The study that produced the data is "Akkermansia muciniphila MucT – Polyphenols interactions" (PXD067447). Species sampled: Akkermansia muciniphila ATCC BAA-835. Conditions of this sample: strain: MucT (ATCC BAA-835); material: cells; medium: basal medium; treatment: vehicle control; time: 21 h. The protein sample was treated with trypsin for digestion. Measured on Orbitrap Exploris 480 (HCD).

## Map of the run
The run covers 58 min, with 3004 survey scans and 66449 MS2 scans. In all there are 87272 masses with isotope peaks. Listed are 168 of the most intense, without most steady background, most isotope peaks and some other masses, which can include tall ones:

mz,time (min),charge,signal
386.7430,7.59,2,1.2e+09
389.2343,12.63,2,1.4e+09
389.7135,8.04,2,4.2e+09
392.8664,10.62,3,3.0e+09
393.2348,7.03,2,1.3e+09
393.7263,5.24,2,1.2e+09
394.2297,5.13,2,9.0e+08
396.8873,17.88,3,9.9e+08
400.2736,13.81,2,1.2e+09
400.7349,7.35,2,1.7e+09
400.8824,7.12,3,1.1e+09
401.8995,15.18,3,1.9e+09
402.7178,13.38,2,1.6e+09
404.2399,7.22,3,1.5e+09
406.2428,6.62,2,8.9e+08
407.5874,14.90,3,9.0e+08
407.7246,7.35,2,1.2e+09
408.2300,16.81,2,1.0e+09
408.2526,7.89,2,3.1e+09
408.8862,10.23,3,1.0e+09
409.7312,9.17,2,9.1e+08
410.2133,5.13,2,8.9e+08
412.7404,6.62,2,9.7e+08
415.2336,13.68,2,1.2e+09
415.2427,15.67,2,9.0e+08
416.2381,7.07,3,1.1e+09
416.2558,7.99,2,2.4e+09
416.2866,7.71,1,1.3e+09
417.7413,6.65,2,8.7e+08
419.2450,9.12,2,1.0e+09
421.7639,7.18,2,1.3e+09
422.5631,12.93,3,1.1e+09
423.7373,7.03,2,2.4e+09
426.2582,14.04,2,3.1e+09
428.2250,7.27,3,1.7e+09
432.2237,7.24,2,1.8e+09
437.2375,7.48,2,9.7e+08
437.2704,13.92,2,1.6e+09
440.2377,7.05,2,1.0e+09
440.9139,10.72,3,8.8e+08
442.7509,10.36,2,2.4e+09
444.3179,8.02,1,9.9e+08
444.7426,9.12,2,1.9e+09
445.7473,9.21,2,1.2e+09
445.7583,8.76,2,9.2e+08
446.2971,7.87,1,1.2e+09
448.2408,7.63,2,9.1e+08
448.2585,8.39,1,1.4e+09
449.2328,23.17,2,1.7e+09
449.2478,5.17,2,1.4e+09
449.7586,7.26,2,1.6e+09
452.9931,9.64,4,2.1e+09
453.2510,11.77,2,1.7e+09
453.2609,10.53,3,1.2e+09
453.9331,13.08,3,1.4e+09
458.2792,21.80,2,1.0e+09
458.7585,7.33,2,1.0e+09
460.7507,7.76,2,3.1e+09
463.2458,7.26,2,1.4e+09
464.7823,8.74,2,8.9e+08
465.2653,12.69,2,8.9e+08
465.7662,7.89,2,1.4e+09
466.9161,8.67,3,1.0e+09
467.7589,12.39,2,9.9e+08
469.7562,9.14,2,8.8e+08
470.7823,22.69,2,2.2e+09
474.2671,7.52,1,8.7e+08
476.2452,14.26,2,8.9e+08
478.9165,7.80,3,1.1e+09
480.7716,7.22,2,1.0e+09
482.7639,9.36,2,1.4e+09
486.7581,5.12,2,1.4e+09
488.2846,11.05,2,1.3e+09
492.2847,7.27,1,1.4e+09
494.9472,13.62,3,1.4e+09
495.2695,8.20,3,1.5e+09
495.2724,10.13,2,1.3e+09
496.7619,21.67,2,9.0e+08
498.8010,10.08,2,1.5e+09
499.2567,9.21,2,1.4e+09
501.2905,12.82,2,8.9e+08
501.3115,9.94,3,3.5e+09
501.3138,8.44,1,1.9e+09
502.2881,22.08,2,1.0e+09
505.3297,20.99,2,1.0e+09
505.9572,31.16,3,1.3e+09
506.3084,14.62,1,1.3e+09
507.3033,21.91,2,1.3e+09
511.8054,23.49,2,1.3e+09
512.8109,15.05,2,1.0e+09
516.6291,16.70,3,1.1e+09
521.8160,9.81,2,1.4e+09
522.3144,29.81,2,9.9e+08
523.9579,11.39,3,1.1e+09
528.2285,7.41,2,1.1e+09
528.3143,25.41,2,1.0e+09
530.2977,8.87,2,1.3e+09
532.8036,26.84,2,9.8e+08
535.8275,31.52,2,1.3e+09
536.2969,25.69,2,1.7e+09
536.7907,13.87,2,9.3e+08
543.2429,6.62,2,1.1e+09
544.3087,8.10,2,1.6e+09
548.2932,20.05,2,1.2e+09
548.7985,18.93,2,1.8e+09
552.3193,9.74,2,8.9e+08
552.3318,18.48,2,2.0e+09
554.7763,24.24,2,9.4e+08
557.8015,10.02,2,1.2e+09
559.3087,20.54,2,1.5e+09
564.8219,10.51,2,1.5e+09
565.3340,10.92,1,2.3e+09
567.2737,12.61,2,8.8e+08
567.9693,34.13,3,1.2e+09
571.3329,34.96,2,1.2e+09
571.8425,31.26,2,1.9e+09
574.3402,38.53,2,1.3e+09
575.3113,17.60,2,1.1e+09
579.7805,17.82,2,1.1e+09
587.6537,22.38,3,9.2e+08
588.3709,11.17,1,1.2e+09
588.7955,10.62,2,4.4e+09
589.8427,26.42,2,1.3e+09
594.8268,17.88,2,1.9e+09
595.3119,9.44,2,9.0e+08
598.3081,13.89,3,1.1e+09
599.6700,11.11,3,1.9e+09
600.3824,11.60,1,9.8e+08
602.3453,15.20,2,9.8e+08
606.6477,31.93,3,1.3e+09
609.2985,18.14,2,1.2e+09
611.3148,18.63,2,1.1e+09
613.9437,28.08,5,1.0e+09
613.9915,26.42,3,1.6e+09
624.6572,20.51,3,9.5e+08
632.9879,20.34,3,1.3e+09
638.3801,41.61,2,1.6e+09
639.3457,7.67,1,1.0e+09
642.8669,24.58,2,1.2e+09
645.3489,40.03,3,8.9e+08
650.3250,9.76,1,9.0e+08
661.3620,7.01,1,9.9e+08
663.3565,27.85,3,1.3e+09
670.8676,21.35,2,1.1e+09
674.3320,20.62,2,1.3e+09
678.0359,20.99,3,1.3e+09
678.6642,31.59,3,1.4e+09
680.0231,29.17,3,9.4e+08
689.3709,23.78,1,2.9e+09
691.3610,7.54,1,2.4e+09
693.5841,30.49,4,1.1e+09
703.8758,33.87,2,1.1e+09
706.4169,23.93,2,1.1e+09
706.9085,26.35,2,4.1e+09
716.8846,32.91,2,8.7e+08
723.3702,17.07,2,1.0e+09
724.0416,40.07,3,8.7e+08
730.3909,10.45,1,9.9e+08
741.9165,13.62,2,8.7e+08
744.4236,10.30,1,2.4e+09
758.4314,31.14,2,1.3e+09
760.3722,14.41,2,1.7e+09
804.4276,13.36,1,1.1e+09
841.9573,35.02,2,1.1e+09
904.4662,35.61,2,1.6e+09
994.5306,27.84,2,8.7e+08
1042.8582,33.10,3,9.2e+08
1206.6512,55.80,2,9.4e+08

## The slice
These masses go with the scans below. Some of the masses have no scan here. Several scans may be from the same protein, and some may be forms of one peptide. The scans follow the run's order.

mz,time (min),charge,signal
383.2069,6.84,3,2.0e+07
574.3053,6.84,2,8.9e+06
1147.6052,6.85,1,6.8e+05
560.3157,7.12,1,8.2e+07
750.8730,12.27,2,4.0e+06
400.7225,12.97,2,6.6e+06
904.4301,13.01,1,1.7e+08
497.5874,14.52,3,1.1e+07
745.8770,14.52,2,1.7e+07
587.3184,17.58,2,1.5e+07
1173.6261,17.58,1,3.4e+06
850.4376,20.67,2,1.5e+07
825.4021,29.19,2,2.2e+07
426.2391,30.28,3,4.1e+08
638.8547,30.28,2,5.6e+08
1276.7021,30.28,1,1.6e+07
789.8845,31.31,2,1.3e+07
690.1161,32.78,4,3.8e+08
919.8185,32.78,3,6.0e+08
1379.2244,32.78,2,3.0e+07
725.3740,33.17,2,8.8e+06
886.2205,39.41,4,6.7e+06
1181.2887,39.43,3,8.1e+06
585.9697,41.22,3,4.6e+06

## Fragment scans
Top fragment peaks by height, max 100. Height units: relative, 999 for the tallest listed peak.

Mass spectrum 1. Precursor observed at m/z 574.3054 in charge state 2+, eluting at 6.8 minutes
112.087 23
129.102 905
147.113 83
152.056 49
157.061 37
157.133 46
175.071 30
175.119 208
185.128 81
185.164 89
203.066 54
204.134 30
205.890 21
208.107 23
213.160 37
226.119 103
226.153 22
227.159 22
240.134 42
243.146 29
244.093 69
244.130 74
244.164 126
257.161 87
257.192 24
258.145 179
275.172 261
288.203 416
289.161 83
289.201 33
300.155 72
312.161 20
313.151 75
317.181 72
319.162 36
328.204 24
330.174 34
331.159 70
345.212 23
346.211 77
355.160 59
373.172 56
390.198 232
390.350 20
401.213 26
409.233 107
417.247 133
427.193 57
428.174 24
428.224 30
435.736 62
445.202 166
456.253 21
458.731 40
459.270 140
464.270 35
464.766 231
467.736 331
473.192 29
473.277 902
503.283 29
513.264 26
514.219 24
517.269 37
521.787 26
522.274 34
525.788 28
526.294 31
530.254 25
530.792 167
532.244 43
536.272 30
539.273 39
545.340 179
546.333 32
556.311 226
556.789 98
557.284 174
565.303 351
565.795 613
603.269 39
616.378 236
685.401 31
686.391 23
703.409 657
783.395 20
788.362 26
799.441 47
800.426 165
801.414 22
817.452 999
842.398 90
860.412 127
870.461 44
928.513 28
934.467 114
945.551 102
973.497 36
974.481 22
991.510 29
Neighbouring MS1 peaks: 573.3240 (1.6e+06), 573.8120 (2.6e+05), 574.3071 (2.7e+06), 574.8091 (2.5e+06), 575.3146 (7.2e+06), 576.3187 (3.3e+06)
Leading candidate: SDKNSAKELR (0.99)
Source protein: Large ribosomal subunit protein uL29 (rpmC, B2UMT1)
Fragment annotation:
817.452,y7+
473.277,y8++
703.409,y6+
565.795,precursor-NH3++
288.203,y2+
565.303,precursor-H2O++
616.378,y5+
464.766,y8-NH3++
175.119,y1+
258.145,KE internal
545.340,y4+
530.792,y9++
445.202,b4+
800.426,y7-NH3+
417.247,y3+
860.412,b8+
409.233,y7++
945.551,y8+
842.398,b8-H2O+
313.151,b3-H2O+
244.130,DK internal
331.159,b3+
427.193,b4-H2O+
203.066,b2+
799.441,y7-H2O+
532.244,b5+
240.134,KE-H2O internal
603.269,b6+
973.497,b9+
464.270,y8-H2O++
522.274,y9-NH3++
685.401,y6-H2O+
175.071,a2+
243.146,KN internal
928.513,y8-NH3+
521.787,y9-H2O++
401.213,KNSA internal
428.174,b4-NH3+
514.219,b5-H2O+
686.391,y6-NH3+
112.087,immonium R-NH3

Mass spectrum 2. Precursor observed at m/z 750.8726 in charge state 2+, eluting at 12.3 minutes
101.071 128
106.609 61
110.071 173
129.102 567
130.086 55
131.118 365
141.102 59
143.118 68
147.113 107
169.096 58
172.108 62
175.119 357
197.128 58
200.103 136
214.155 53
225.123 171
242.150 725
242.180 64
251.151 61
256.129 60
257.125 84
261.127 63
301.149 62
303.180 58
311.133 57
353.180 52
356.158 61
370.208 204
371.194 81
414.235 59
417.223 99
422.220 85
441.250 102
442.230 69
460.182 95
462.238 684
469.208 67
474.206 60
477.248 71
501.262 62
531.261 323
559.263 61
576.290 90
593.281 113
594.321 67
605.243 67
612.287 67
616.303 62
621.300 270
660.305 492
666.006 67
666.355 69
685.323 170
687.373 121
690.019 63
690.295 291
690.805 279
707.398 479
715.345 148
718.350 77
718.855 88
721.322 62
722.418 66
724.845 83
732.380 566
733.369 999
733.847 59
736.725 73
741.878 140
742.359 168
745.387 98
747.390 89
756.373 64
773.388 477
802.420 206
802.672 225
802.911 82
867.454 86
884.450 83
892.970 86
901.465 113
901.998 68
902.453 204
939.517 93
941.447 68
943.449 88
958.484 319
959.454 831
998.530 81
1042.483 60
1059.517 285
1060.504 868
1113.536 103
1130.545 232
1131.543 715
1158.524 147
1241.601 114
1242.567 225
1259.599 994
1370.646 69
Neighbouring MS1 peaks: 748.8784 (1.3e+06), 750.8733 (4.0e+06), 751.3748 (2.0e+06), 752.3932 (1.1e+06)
Leading candidate: LQQATGQ(+0.98)LENNQR (0.95)
Source protein: Large ribosomal subunit protein uL29 (rpmC, B2UMT1)
Fragment annotation:
1259.599,y11+
1060.504,y9+
959.454,y8+
242.150,b2+
1131.543,y10+
660.305,y5+
773.388,y6+
175.119,y1+
531.261,y4+
621.300,y11-H2O++
1242.567,y11-NH3+
370.208,b3+
225.123,b2-NH3+
685.323,y12-H2O++
742.359,precursor-NH3++
741.878,precursor-H2O++
200.103,QA internal
101.071,immonium Q
1241.601,y11-H2O+
1113.536,y10-H2O+
441.250,b4+
417.223,y3+
257.125,QQ internal
1370.646,y12-NH3+
941.447,y8-H2O+
756.373,y6-NH3+
301.149,QAT internal
172.108,QA-CO internal
1042.483,y9-H2O+
303.180,y2+
214.155,a2+
353.180,b3-NH3+

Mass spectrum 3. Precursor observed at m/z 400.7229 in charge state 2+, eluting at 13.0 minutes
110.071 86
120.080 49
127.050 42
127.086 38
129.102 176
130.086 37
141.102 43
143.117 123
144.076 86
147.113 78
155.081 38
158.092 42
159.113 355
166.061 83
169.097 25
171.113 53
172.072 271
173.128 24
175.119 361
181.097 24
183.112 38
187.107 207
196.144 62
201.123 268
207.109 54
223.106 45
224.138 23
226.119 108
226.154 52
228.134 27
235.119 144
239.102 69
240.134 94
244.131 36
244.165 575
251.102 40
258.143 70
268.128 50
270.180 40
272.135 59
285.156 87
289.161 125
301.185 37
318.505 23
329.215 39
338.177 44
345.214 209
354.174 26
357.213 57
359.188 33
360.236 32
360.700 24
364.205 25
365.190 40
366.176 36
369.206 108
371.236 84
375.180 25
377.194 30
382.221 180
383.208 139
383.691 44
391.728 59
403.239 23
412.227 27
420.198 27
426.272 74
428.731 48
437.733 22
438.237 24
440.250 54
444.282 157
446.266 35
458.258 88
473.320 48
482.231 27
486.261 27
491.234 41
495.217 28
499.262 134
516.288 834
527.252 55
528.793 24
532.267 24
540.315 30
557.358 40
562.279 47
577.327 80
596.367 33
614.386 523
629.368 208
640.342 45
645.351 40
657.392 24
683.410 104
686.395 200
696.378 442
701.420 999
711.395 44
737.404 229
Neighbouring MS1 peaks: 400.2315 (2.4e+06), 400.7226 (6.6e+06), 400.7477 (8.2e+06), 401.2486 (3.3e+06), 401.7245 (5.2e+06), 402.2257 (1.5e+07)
Leading candidate: NGLNINR (0.99)
Source protein: Uncharacterized protein (Amuc_0964, B2UQR1)
Fragment annotation:
516.288,y4+
175.119,y1+
172.072,b2+
629.368,y5+
686.395,y6+
499.262,y4-NH3+
289.161,y2+
285.156,b3+
144.076,a2+
272.135,y2-NH3+
268.128,b3-NH3+
158.092,y1-NH3+
Looks chimeric with: VSGIVTPK, charge 2, m/z 400.75; its peaks: y1+ 147.113, b2+ 187.107, b3+ 244.131, y2+ 244.165, y3+ 345.214, b4+ 357.213, y4+ 444.282, y6+ 614.386, y7+ 701.420

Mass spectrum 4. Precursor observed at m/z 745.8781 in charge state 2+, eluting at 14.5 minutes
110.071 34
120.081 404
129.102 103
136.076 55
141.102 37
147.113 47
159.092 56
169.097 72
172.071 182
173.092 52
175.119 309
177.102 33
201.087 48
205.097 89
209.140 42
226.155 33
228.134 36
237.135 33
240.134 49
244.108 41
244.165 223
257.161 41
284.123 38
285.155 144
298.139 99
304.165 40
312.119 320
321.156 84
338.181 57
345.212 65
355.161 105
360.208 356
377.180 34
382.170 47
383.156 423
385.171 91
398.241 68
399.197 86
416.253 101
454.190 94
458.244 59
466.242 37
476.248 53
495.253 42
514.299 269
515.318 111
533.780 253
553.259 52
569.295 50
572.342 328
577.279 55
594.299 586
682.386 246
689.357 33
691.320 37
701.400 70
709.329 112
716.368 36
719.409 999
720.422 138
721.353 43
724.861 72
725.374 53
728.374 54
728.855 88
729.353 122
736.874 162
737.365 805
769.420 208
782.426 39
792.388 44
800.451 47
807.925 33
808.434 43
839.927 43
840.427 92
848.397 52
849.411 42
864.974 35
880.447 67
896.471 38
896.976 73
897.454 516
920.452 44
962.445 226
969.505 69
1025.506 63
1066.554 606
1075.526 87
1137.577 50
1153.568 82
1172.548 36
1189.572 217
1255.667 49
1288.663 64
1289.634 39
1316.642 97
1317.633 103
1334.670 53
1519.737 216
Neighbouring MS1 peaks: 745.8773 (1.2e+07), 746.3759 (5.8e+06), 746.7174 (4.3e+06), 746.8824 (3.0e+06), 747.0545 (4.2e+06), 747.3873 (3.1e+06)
Compared with scan 3, this peptide measures about 690.31 Da heavier. Recurring here: scan 3's b2+, b3+ and y1+.
Leading candidate: NGLNINRDQQYR (0.99)
Source protein: Uncharacterized protein (Amuc_0964, B2UQR1)
Fragment annotation:
737.365,precursor-NH3++
594.299,y4+
897.454,b8+
175.119,y1+
962.445,y7-NH3+
1189.572,y9-NH3+
172.071,b2+
736.874,precursor-H2O++
285.155,b3+
709.329,y5+
1316.642,b11+
1075.526,y8-NH3+
399.197,b4+
321.156,y2-NH3+
1153.568,b10+
398.241,GLNI internal
1025.506,b9+
338.181,y2+
136.076,immonium Y
848.397,y6-NH3+
382.170,b4-NH3+
495.253,b5-NH3+
257.161,a3+
782.426,b7+
466.242,y3+
691.320,y5-H2O+

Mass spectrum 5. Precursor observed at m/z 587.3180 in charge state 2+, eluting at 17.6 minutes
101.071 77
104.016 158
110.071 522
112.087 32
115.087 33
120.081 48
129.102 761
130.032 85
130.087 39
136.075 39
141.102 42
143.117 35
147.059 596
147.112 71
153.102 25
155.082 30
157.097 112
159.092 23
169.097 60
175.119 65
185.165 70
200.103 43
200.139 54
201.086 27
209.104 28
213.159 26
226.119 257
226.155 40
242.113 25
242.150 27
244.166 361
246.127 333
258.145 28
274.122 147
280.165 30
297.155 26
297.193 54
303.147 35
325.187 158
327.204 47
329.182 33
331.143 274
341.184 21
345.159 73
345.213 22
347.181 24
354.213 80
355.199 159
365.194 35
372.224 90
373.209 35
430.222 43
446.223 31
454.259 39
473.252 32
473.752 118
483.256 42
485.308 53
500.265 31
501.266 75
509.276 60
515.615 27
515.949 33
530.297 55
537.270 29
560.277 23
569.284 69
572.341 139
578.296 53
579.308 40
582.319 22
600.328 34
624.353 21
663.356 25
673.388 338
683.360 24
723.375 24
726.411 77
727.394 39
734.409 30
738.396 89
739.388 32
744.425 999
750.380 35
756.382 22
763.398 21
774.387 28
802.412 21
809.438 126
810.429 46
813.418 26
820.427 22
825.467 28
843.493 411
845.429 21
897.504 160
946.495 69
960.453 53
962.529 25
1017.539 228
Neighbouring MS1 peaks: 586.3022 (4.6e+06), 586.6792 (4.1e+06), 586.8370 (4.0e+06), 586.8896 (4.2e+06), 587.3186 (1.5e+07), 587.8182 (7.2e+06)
Leading candidate: GVC(+71.04)VATSIQPK (0.90)
Source protein: Uncharacterized protein (Amuc_0964, B2UQR1)
Fragment annotation:
744.425,y7+
129.102,a2+
843.493,y8+
244.166,y2+
673.388,y6+
246.127,VC(+71.04)-CO internal
331.143,b3+
226.119,QP internal
1017.539,y9+
355.199,y3-NH3+
274.122,VC(+71.04) internal
572.341,y5+
157.097,b2+
372.224,y3+
354.213,y3-H2O+
726.411,y7-H2O+
101.071,immonium Q
345.159,C(+71.04)VA internal
147.112,y1+
509.276,y9++
485.308,y4+
226.155,y2-H2O+
727.394,y7-NH3+
130.087,y1-NH3+
373.209,ATSI internal
303.147,a3+
329.182,SIQ internal
500.265,y9-H2O++
242.150,IQ internal
802.412,b8+

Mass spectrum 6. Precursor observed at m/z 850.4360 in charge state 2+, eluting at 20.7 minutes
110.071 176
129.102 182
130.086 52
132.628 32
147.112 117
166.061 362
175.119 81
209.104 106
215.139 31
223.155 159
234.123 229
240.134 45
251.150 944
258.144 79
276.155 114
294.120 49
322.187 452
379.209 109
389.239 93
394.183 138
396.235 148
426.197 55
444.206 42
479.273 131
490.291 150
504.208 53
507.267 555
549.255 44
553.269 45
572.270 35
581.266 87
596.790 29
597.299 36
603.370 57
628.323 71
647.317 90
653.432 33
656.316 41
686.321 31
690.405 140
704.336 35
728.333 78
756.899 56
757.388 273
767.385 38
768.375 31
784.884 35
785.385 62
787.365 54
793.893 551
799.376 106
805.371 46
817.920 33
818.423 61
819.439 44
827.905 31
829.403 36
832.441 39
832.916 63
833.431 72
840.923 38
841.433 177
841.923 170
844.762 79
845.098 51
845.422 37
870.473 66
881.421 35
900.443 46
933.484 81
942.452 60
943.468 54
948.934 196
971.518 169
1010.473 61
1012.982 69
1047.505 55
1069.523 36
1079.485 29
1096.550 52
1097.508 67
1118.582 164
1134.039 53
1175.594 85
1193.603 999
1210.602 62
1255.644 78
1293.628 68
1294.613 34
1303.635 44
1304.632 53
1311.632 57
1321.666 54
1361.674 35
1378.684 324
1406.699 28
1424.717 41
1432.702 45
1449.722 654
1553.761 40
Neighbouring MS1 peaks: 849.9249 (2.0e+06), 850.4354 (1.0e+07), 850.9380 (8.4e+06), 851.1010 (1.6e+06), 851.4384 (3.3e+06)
Leading candidate: IHAGQPYNESLTLEK (0.99)
Source protein: Beta-lactamase domain protein (Amuc_2026, B2UP65)
Fragment annotation:
1193.603,y10+
251.150,b2+
1449.722,y13+
507.267,b5+
793.893,y14++
322.187,b3+
1378.684,y12+
129.102,y1-H2O+
841.433,precursor-H2O++
110.071,immonium H
841.923,precursor-NH3++
223.155,a2+
490.291,y4+
690.405,y6+
394.183,HAGQ internal
479.273,a5+
147.112,y1+
276.155,y2+
379.209,b4+
209.104,HA internal
389.239,y3+
647.317,b12-H2O++
1175.594,y10-H2O+
933.484,y8+
258.144,y2-H2O+
1293.628,b12-H2O+
1097.508,b10+
1210.602,b11+
785.385,y14-NH3++
1010.473,b9+
1311.632,b12+
603.370,y5+
1321.666,y11+
504.208,PYNE internal
1304.632,y11-NH3+
130.086,y1-NH3+
1096.550,y9+
1432.702,y13-NH3+
1303.635,y11-H2O+
549.255,b10++
819.439,y7+
444.206,NESL internal
656.316,b12++
1424.717,b13+
1553.761,b14+
767.385,b7+
597.299,y10++
881.421,b8+
1361.674,y12-NH3+
784.884,y14-H2O++
1294.613,b12-NH3+
768.375,b14-H2O++
215.139,LT internal
596.790,b11-H2O++
1079.485,b10-H2O+
1406.699,b13-H2O+

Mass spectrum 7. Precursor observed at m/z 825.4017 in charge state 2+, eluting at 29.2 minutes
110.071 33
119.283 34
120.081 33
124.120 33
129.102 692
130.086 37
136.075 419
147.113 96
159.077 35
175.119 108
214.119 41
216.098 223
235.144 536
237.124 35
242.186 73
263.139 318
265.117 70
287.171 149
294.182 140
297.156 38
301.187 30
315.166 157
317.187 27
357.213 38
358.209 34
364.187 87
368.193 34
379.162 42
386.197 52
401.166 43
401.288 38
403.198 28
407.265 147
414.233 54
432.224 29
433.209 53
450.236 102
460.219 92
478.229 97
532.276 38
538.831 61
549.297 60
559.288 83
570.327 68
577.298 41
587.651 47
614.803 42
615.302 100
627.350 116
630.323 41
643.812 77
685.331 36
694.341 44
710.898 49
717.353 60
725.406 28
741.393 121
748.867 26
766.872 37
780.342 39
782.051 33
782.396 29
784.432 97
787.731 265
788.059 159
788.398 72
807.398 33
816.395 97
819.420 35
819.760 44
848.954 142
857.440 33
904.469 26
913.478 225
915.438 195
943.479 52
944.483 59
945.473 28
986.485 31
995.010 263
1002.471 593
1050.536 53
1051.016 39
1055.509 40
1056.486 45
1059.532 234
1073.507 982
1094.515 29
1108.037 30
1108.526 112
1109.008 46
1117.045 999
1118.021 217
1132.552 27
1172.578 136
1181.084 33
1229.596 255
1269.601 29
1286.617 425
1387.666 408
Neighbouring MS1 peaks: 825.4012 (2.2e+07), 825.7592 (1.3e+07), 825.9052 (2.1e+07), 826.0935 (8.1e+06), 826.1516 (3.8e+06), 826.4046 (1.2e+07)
Leading candidate: VYTGGVASC(+71.04)NGYLFK (0.90)
Source protein: Beta-lactamase domain protein (Amuc_2026, B2UP65)
Fragment annotation:
1073.507,y9+
129.102,y1-H2O+
1002.471,y8+
235.144,a2+
1286.617,y12+
136.075,immonium Y
1387.666,y13+
263.139,b2+
1229.596,y11+
216.098,TGG internal
915.438,y7+
315.166,TGGV internal
407.265,y3+
294.182,y2+
1172.578,y10+
741.393,y6+
627.350,y5+
450.236,a5+
615.302,y11++
478.229,b5+
816.395,precursor-H2O++
147.113,y1+
460.219,b5-H2O+
364.187,b3+
559.288,b6-H2O+
643.812,y12++
265.117,YT internal
570.327,y4+
717.353,b8-H2O+
1056.486,y9-NH3+
694.341,y13++
379.162,YTGG internal
577.298,b6+
630.323,b7-H2O+
214.119,GGV internal
130.086,y1-NH3+
685.331,y13-H2O++
237.124,YT-CO internal
159.077,TG internal
120.081,immonium F
1269.601,y12-NH3+
403.198,b4-H2O+

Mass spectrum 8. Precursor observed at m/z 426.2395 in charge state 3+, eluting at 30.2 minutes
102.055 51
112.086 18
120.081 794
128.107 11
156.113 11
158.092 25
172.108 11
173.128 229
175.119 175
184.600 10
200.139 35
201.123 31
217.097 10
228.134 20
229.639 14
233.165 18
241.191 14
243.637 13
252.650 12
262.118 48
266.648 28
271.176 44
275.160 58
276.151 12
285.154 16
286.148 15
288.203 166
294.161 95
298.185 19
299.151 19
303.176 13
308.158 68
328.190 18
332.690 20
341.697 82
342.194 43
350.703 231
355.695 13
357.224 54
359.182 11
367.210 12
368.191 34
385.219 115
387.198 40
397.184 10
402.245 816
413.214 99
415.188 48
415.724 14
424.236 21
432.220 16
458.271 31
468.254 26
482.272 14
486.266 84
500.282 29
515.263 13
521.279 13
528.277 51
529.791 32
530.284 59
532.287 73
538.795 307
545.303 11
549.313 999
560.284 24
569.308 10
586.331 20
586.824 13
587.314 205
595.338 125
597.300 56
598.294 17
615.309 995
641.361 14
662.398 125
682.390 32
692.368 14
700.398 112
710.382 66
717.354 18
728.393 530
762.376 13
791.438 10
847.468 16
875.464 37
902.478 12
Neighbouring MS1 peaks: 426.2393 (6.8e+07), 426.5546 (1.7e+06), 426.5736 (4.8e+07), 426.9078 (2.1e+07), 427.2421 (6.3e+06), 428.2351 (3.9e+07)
Leading candidate: SLREELFNLR (0.99)
Source protein: Large ribosomal subunit protein uL29 (rpmC, B2UMT1)
Fragment annotation:
549.313,y4+
615.309,b5+
402.245,y3+
120.081,immonium F
728.393,b6+
538.795,y8++
173.128,a2+
587.314,a5+
175.119,y1+
288.203,y2+
595.338,y9++
662.398,y5+
385.219,y3-NH3+
700.398,a6+
486.266,b4+
532.287,y4-NH3+
308.158,b5++
710.382,b6-H2O+
530.284,y8-NH3++
275.160,y4++
597.300,b5-H2O+
357.224,b3+
102.055,immonium E
528.277,LREE internal
262.118,FN internal
271.176,y2-NH3+
875.464,b7+
200.139,NL-CO internal
529.791,y8-H2O++
201.123,b2+
458.271,a4+
266.648,y4-NH3++
468.254,b4-H2O+
158.092,y1-NH3+
586.331,y9-H2O++
228.134,NL internal
299.151,b5-H2O++
112.086,immonium R-NH3
847.468,a7+
355.695,b6-H2O++
243.637,b4++
586.824,y9-NH3++
902.478,y7-H2O+
791.438,y6+

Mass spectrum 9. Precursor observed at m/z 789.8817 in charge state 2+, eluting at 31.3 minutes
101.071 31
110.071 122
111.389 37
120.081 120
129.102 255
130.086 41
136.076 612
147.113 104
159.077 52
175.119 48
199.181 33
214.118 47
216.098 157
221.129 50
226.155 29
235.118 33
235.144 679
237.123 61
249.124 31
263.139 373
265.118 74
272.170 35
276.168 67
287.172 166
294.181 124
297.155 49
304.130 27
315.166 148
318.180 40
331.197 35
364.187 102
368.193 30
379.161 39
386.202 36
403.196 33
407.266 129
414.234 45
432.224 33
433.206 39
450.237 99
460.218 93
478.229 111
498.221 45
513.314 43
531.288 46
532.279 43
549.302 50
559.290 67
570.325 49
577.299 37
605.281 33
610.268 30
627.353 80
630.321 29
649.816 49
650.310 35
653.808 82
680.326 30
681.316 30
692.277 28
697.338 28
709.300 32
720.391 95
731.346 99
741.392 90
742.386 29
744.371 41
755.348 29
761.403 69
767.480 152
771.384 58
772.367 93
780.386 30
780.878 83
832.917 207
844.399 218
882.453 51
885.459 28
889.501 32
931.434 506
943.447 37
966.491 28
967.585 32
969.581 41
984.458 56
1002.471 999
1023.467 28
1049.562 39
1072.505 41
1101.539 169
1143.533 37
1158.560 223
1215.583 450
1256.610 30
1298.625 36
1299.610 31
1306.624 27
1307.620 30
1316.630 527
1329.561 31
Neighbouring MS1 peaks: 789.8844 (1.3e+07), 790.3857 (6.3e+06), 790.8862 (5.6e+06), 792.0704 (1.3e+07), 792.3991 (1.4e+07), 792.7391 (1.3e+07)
Compared with scan 7, this peptide measures about 71.04 Da lighter. Shared peaks include scan 7's b5+, b6+, y1+, y2+, y3+, y4+, y5+ and y6+. Moved by the same mass: that scan's y7+ to 844.399, y8+ to 931.434, y9+ to 1002.471, y10+ to 1101.539, y11+ to 1158.560.
Leading candidate: VYTGGVASCNGYLFK (0.99)
Source protein: Beta-lactamase domain protein (Amuc_2026, B2UP65)
Fragment annotation:
1002.471,y9+
235.144,a2+
136.076,immonium Y
1316.630,y13+
931.434,y8+
1215.583,y12+
263.139,b2+
129.102,y1-H2O+
1158.560,y11+
844.399,y7+
1101.539,y10+
216.098,TGG internal
315.166,TGGV internal
407.266,y3+
294.181,y2+
120.081,immonium F
478.229,b5+
147.113,y1+
364.187,b3+
731.346,y14-H2O++
450.237,a5+
460.218,b5-H2O+
741.392,y6+
780.878,precursor-H2O++
627.353,y5+
265.118,YT internal
276.168,y2-H2O+
559.290,b6-H2O+
237.123,YT-CO internal
984.458,y9-H2O+
159.077,TG internal
549.302,a6+
649.816,y13-H2O++
570.325,y4+
214.118,GGV internal
130.086,y1-NH3+
379.161,YTGG internal
577.299,b6+
1298.625,y13-H2O+
650.310,y13-NH3++
403.196,b4-H2O+
1299.610,y13-NH3+
630.321,b7-H2O+

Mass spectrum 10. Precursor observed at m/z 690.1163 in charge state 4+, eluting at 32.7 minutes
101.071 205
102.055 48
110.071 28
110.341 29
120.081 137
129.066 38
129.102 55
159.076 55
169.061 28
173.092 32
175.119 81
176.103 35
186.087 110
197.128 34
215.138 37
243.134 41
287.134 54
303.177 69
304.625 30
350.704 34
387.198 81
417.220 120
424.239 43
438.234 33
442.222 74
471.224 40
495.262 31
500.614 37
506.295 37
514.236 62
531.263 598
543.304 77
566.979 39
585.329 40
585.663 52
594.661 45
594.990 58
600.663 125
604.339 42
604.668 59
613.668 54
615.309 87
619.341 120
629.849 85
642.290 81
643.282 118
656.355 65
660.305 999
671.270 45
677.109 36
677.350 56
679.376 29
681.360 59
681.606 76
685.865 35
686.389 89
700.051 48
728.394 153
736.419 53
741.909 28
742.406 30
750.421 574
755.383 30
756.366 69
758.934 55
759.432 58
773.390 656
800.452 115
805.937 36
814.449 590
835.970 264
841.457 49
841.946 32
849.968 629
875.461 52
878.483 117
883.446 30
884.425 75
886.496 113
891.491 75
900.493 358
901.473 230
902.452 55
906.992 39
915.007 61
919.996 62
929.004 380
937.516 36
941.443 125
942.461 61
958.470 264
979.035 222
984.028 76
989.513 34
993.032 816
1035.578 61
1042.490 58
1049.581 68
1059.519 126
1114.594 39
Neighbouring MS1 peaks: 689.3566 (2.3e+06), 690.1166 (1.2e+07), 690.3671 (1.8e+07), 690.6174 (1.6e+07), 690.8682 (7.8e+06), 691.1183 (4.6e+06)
Against scan 8, this peptide measures about 1480.74 Da heavier. The peaks in common include that scan's b5+, b6+, b7+ and y1+.
Leading candidate: SLREELFNLRLQQATGQLENNQR (0.99)
Source protein: Large ribosomal subunit protein uL29 (rpmC, B2UMT1)
Fragment annotation:
660.305,y5+
993.032,b17++
773.390,y6+
849.968,b14++
531.263,y4+
814.449,b13++
750.421,b12++
929.004,b16++
900.493,b15++
958.470,y8+
101.071,immonium Q
728.394,b6+
120.081,immonium F
1059.519,y9+
941.443,y8-NH3+
600.663,b15+++
417.220,y3+
643.282,y5-NH3+
186.087,GQ internal
686.389,b11++
615.309,b5+
629.849,b10++
642.290,y5-H2O+
387.198,y6++
175.119,y1+
543.304,b13+++
984.028,b17-H2O++
891.491,b15-H2O++
884.425,y7-NH3+
442.222,y7-H2O++
303.177,y2+
756.366,y6-NH3+
1049.581,b18++
919.996,b16-H2O++
514.236,y4-NH3+
1042.490,y9-NH3+
677.350,y17+++
159.076,TG internal
287.134,TGQ internal
875.461,b7+
841.457,b14-NH3++
102.055,immonium E
700.051,b18+++
243.134,EL internal
471.224,y8-NH3++
566.979,b14+++
215.138,EL-CO internal
500.614,b12+++
805.937,b13-NH3++
685.865,precursor-NH3++++
989.513,b8+
438.234,b7++
173.092,AT internal
755.383,y6-H2O+
742.406,b12-NH3++ M+1
883.446,y7-H2O+
741.909,b12-NH3++

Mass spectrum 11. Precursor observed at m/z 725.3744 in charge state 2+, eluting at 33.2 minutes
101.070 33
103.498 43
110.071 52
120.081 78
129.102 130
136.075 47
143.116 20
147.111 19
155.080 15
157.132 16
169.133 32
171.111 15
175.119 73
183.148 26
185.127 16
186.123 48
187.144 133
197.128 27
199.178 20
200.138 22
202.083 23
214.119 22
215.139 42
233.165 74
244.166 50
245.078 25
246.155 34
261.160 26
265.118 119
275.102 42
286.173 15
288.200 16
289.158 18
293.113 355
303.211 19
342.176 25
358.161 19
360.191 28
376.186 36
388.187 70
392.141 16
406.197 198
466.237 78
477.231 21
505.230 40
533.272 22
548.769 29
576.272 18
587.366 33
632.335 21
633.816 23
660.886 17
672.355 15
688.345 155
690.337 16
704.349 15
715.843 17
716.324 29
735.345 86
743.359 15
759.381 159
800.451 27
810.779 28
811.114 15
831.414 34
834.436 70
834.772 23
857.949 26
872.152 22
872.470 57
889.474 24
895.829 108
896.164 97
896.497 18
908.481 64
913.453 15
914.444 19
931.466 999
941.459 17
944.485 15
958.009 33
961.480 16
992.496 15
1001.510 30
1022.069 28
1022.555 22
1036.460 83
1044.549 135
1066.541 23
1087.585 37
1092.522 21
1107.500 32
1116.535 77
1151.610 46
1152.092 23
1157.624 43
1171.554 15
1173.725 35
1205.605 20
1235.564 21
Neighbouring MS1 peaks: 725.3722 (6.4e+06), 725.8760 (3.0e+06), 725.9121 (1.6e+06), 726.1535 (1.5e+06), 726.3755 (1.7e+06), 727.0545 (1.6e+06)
Leading candidate: EYIIPVCVSAEAR (0.99)
Source protein: Uncharacterized protein (Amuc_0964, B2UQR1)
Fragment annotation:
931.466,y9+
293.113,b2+
406.197,b3+
1044.549,y10+
265.118,a2+
735.345,y7+
466.237,y9++
175.119,y1+
388.187,b3-H2O+
136.075,immonium Y
1157.624,y11+
275.102,b2-H2O+
246.155,y2+
169.133,PV-CO internal
197.128,PV internal
533.272,y5+
632.335,y6+
914.444,y9-NH3+
913.453,y9-H2O+

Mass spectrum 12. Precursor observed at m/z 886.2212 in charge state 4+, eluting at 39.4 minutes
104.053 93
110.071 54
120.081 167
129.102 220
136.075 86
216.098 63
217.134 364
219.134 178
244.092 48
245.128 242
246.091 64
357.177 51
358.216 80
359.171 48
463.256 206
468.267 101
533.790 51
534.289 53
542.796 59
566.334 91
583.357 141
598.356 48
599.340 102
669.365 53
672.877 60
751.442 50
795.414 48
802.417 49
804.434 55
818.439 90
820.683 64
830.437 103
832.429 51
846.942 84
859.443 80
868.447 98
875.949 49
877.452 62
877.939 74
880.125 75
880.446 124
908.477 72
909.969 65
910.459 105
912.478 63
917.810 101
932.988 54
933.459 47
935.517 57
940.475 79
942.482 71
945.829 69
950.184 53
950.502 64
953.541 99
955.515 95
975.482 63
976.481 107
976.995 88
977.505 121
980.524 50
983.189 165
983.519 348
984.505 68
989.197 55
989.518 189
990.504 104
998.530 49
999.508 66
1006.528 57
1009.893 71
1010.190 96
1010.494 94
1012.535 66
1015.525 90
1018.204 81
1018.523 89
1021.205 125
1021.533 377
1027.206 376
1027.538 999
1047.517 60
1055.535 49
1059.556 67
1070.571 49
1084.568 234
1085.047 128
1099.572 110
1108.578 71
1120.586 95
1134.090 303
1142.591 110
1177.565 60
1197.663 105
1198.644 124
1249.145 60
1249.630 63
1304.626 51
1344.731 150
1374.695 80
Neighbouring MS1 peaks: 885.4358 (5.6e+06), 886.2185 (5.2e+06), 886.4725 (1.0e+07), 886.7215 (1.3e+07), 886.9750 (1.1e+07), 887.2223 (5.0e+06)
Leading candidate: KVLNQPATTMIFPGHGPYTNVKNELLTNPFIS (0.99)
Source protein: Beta-lactamase domain protein (Amuc_2026, B2UP65)
Fragment annotation:
1027.538,b19++
1027.206,b28+++
217.134,FP-CO internal
1134.090,b21++
245.128,FP internal
1084.568,b10+
463.256,y4+
219.134,y2+
120.081,immonium F
1344.731,b12+
583.357,b5+
977.505,b18++ M+1
1099.572,y20++
1197.663,b11+
599.340,b11++
468.267,b9-H2O++
917.810,b25+++
953.541,b9+
868.447,y15-NH3++
955.515,b26+++
104.053,immonium M
566.334,b5-NH3+
818.439,b15++
1018.523,b19-H2O++
976.995,b18++
136.075,immonium Y
846.942,b16++
880.125,b24+++
1108.578,b30+++
1059.556,b29+++
216.098,TN internal
672.877,b12++
542.796,b10++
935.517,b9-H2O+
989.197,b27+++
110.071,immonium H
534.289,b10-NH3++
533.790,b10-H2O++
357.177,NEL internal
751.442,b7+
244.092,NE internal
359.171,NPF internal

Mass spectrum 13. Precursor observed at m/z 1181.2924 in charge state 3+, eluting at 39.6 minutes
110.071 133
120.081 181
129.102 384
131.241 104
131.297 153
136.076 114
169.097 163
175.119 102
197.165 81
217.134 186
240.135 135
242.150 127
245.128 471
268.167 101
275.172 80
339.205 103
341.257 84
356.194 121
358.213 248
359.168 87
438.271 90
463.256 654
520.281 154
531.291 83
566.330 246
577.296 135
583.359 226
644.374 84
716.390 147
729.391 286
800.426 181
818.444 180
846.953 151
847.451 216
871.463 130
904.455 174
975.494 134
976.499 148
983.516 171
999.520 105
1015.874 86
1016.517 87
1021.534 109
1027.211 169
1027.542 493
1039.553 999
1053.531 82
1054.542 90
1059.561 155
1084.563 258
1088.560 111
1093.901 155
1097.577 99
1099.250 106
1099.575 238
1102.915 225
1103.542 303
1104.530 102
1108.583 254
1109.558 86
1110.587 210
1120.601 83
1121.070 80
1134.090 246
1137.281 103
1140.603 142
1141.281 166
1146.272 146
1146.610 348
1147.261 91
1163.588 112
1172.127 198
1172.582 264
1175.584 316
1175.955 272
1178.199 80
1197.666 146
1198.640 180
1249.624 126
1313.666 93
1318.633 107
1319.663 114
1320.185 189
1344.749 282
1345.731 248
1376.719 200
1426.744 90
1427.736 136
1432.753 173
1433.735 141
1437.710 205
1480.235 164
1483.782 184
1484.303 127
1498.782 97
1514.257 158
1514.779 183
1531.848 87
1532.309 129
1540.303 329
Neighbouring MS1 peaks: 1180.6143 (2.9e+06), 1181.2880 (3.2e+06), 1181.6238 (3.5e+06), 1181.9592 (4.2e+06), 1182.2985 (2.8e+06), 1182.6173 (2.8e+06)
The same neutral mass as scan 12, at another charge and at about the same time. Recurring here: scan 12's b11+, b12+, b15++, b16++, b19++, b21++, y4+ and y20++.
Leading candidate: KVLNQPATTMIFPGHGPYTNVKNELLTNPFIS (0.90)
Source protein: Beta-lactamase domain protein (Amuc_2026, B2UP65)
Fragment annotation:
463.256,y4+
1027.542,b19++
1540.303,b28++
1344.749,b12+
1084.563,b10+
358.213,IFP internal
1134.090,b21++
566.330,b5-NH3+
1099.575,y20++
583.359,b5+
847.451,b16++ M+1
120.081,immonium F
818.444,b15++
1432.753,b26++
1480.235,y27++
846.953,b16++
1197.666,b11+
577.296,y5+
110.071,immonium H
356.194,LNQ internal
136.076,immonium Y
1319.663,b24++
1498.782,b14+
438.271,b4-NH3+
1016.517,y9-NH3+
341.257,b3+

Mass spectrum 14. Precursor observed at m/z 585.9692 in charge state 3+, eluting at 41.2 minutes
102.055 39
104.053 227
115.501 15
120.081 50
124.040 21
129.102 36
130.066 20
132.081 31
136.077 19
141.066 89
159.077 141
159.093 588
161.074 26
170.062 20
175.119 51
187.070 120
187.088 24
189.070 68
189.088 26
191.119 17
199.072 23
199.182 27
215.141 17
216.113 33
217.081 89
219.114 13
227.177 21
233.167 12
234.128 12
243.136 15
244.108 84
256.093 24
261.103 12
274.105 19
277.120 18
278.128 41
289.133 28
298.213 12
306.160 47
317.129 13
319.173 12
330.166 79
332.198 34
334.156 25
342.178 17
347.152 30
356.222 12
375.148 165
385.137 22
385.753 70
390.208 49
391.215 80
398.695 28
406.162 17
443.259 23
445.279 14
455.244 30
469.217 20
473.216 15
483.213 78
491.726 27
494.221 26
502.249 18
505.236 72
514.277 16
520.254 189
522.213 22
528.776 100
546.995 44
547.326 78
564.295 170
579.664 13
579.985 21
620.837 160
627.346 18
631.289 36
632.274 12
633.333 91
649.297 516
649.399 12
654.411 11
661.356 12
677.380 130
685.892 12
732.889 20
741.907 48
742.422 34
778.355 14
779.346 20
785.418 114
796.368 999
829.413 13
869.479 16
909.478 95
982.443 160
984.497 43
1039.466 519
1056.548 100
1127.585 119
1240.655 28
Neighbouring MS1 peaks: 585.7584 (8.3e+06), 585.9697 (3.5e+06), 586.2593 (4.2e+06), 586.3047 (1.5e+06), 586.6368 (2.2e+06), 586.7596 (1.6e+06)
Leading candidate: GESELIAFLYKDASGR (0.99)
Source protein: Uncharacterized protein (Amuc_0964, B2UQR1)
Fragment annotation:
564.295,y10++
620.837,y11++
159.077,a2+
677.380,y12++
187.070,b2+
1127.585,y10+
785.418,y14++
528.776,y9++
1056.548,y9+
909.478,y8+
633.333,y6+
330.166,SEL internal
505.236,y5+
175.119,y1+
120.081,immonium F
390.208,y4+
741.907,y13++
102.055,immonium E
332.198,IAF internal
455.244,y8++
1240.655,y11+
398.695,y7++
256.093,b3-H2O+
385.137,b4-H2O+
732.889,y13-H2O++
274.105,b3+
136.077,immonium Y
445.279,LIAF internal
829.413,b8-H2O+
319.173,y3+
298.213,LIA internal
Looks chimeric with: MGWFEEICR, charge 2, m/z 585.76; its peaks: b2+ 189.070, y2+ 278.128, b3+ 375.148, y3+ 391.215, y4+ 520.254, b4+ 522.213, y5+ 649.297, y6+ 796.368, y7+ 982.443, y8+ 1039.466

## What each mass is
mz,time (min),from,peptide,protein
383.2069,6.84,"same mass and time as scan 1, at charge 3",SDKNSAKELR,rpmC
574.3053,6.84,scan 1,SDKNSAKELR,rpmC
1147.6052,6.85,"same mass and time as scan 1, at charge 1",SDKNSAKELR,rpmC
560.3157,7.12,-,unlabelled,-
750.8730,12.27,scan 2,LQQATGQ(+0.98)LENNQR,rpmC
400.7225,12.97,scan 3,NGLNINR,Uncharacterized protein (B2UQR1)
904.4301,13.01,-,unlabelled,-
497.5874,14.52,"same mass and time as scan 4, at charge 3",NGLNINRDQQYR,Uncharacterized protein (B2UQR1)
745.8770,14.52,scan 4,NGLNINRDQQYR,Uncharacterized protein (B2UQR1)
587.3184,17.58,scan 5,GVC(+71.04)VATSIQPK,Uncharacterized protein (B2UQR1)
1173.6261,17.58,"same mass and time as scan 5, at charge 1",GVC(+71.04)VATSIQPK,Uncharacterized protein (B2UQR1)
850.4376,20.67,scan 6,IHAGQPYNESLTLEK,Beta-lactamase domain protein (B2UP65)
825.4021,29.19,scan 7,VYTGGVASC(+71.04)NGYLFK,Beta-lactamase domain protein (B2UP65)
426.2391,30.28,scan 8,SLREELFNLR,rpmC
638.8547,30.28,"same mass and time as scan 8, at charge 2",SLREELFNLR,rpmC
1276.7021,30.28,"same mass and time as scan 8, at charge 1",SLREELFNLR,rpmC
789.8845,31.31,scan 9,VYTGGVASCNGYLFK,Beta-lactamase domain protein (B2UP65)
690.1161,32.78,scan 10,SLREELFNLRLQQATGQLENNQR,rpmC
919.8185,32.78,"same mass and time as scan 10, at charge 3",SLREELFNLRLQQATGQLENNQR,rpmC
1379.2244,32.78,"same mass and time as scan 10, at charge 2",SLREELFNLRLQQATGQLENNQR,rpmC
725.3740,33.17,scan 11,EYIIPVCVSAEAR,Uncharacterized protein (B2UQR1)
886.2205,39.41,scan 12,KVLNQPATTMIFPGHGPYTNVKNELLTNPFIS,Beta-lactamase domain protein (B2UP65)
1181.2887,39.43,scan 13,KVLNQPATTMIFPGHGPYTNVKNELLTNPFIS,Beta-lactamase domain protein (B2UP65)
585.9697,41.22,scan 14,GESELIAFLYKDASGR,Uncharacterized protein (B2UQR1)

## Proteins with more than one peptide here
- Scans 1, 2, 8 and 10: 4 peptides of Large ribosomal subunit protein uL29 (rpmC, B2UMT1). These scans cover residues 2-11 and 24-46 of its 67 residues.
- Scans 3, 4, 5, 11 and 14: 5 peptides of Uncharacterized protein (Amuc_0964, B2UQR1). These scans cover residues 79-119 and 133-143 of its 143 residues.
- Scans 6, 7, 9, 12 and 13: 3 peptides of Beta-lactamase domain protein (Amuc_2026, B2UP65). These scans cover residues 6-20, 75-89 and 178-209 of its 209 residues.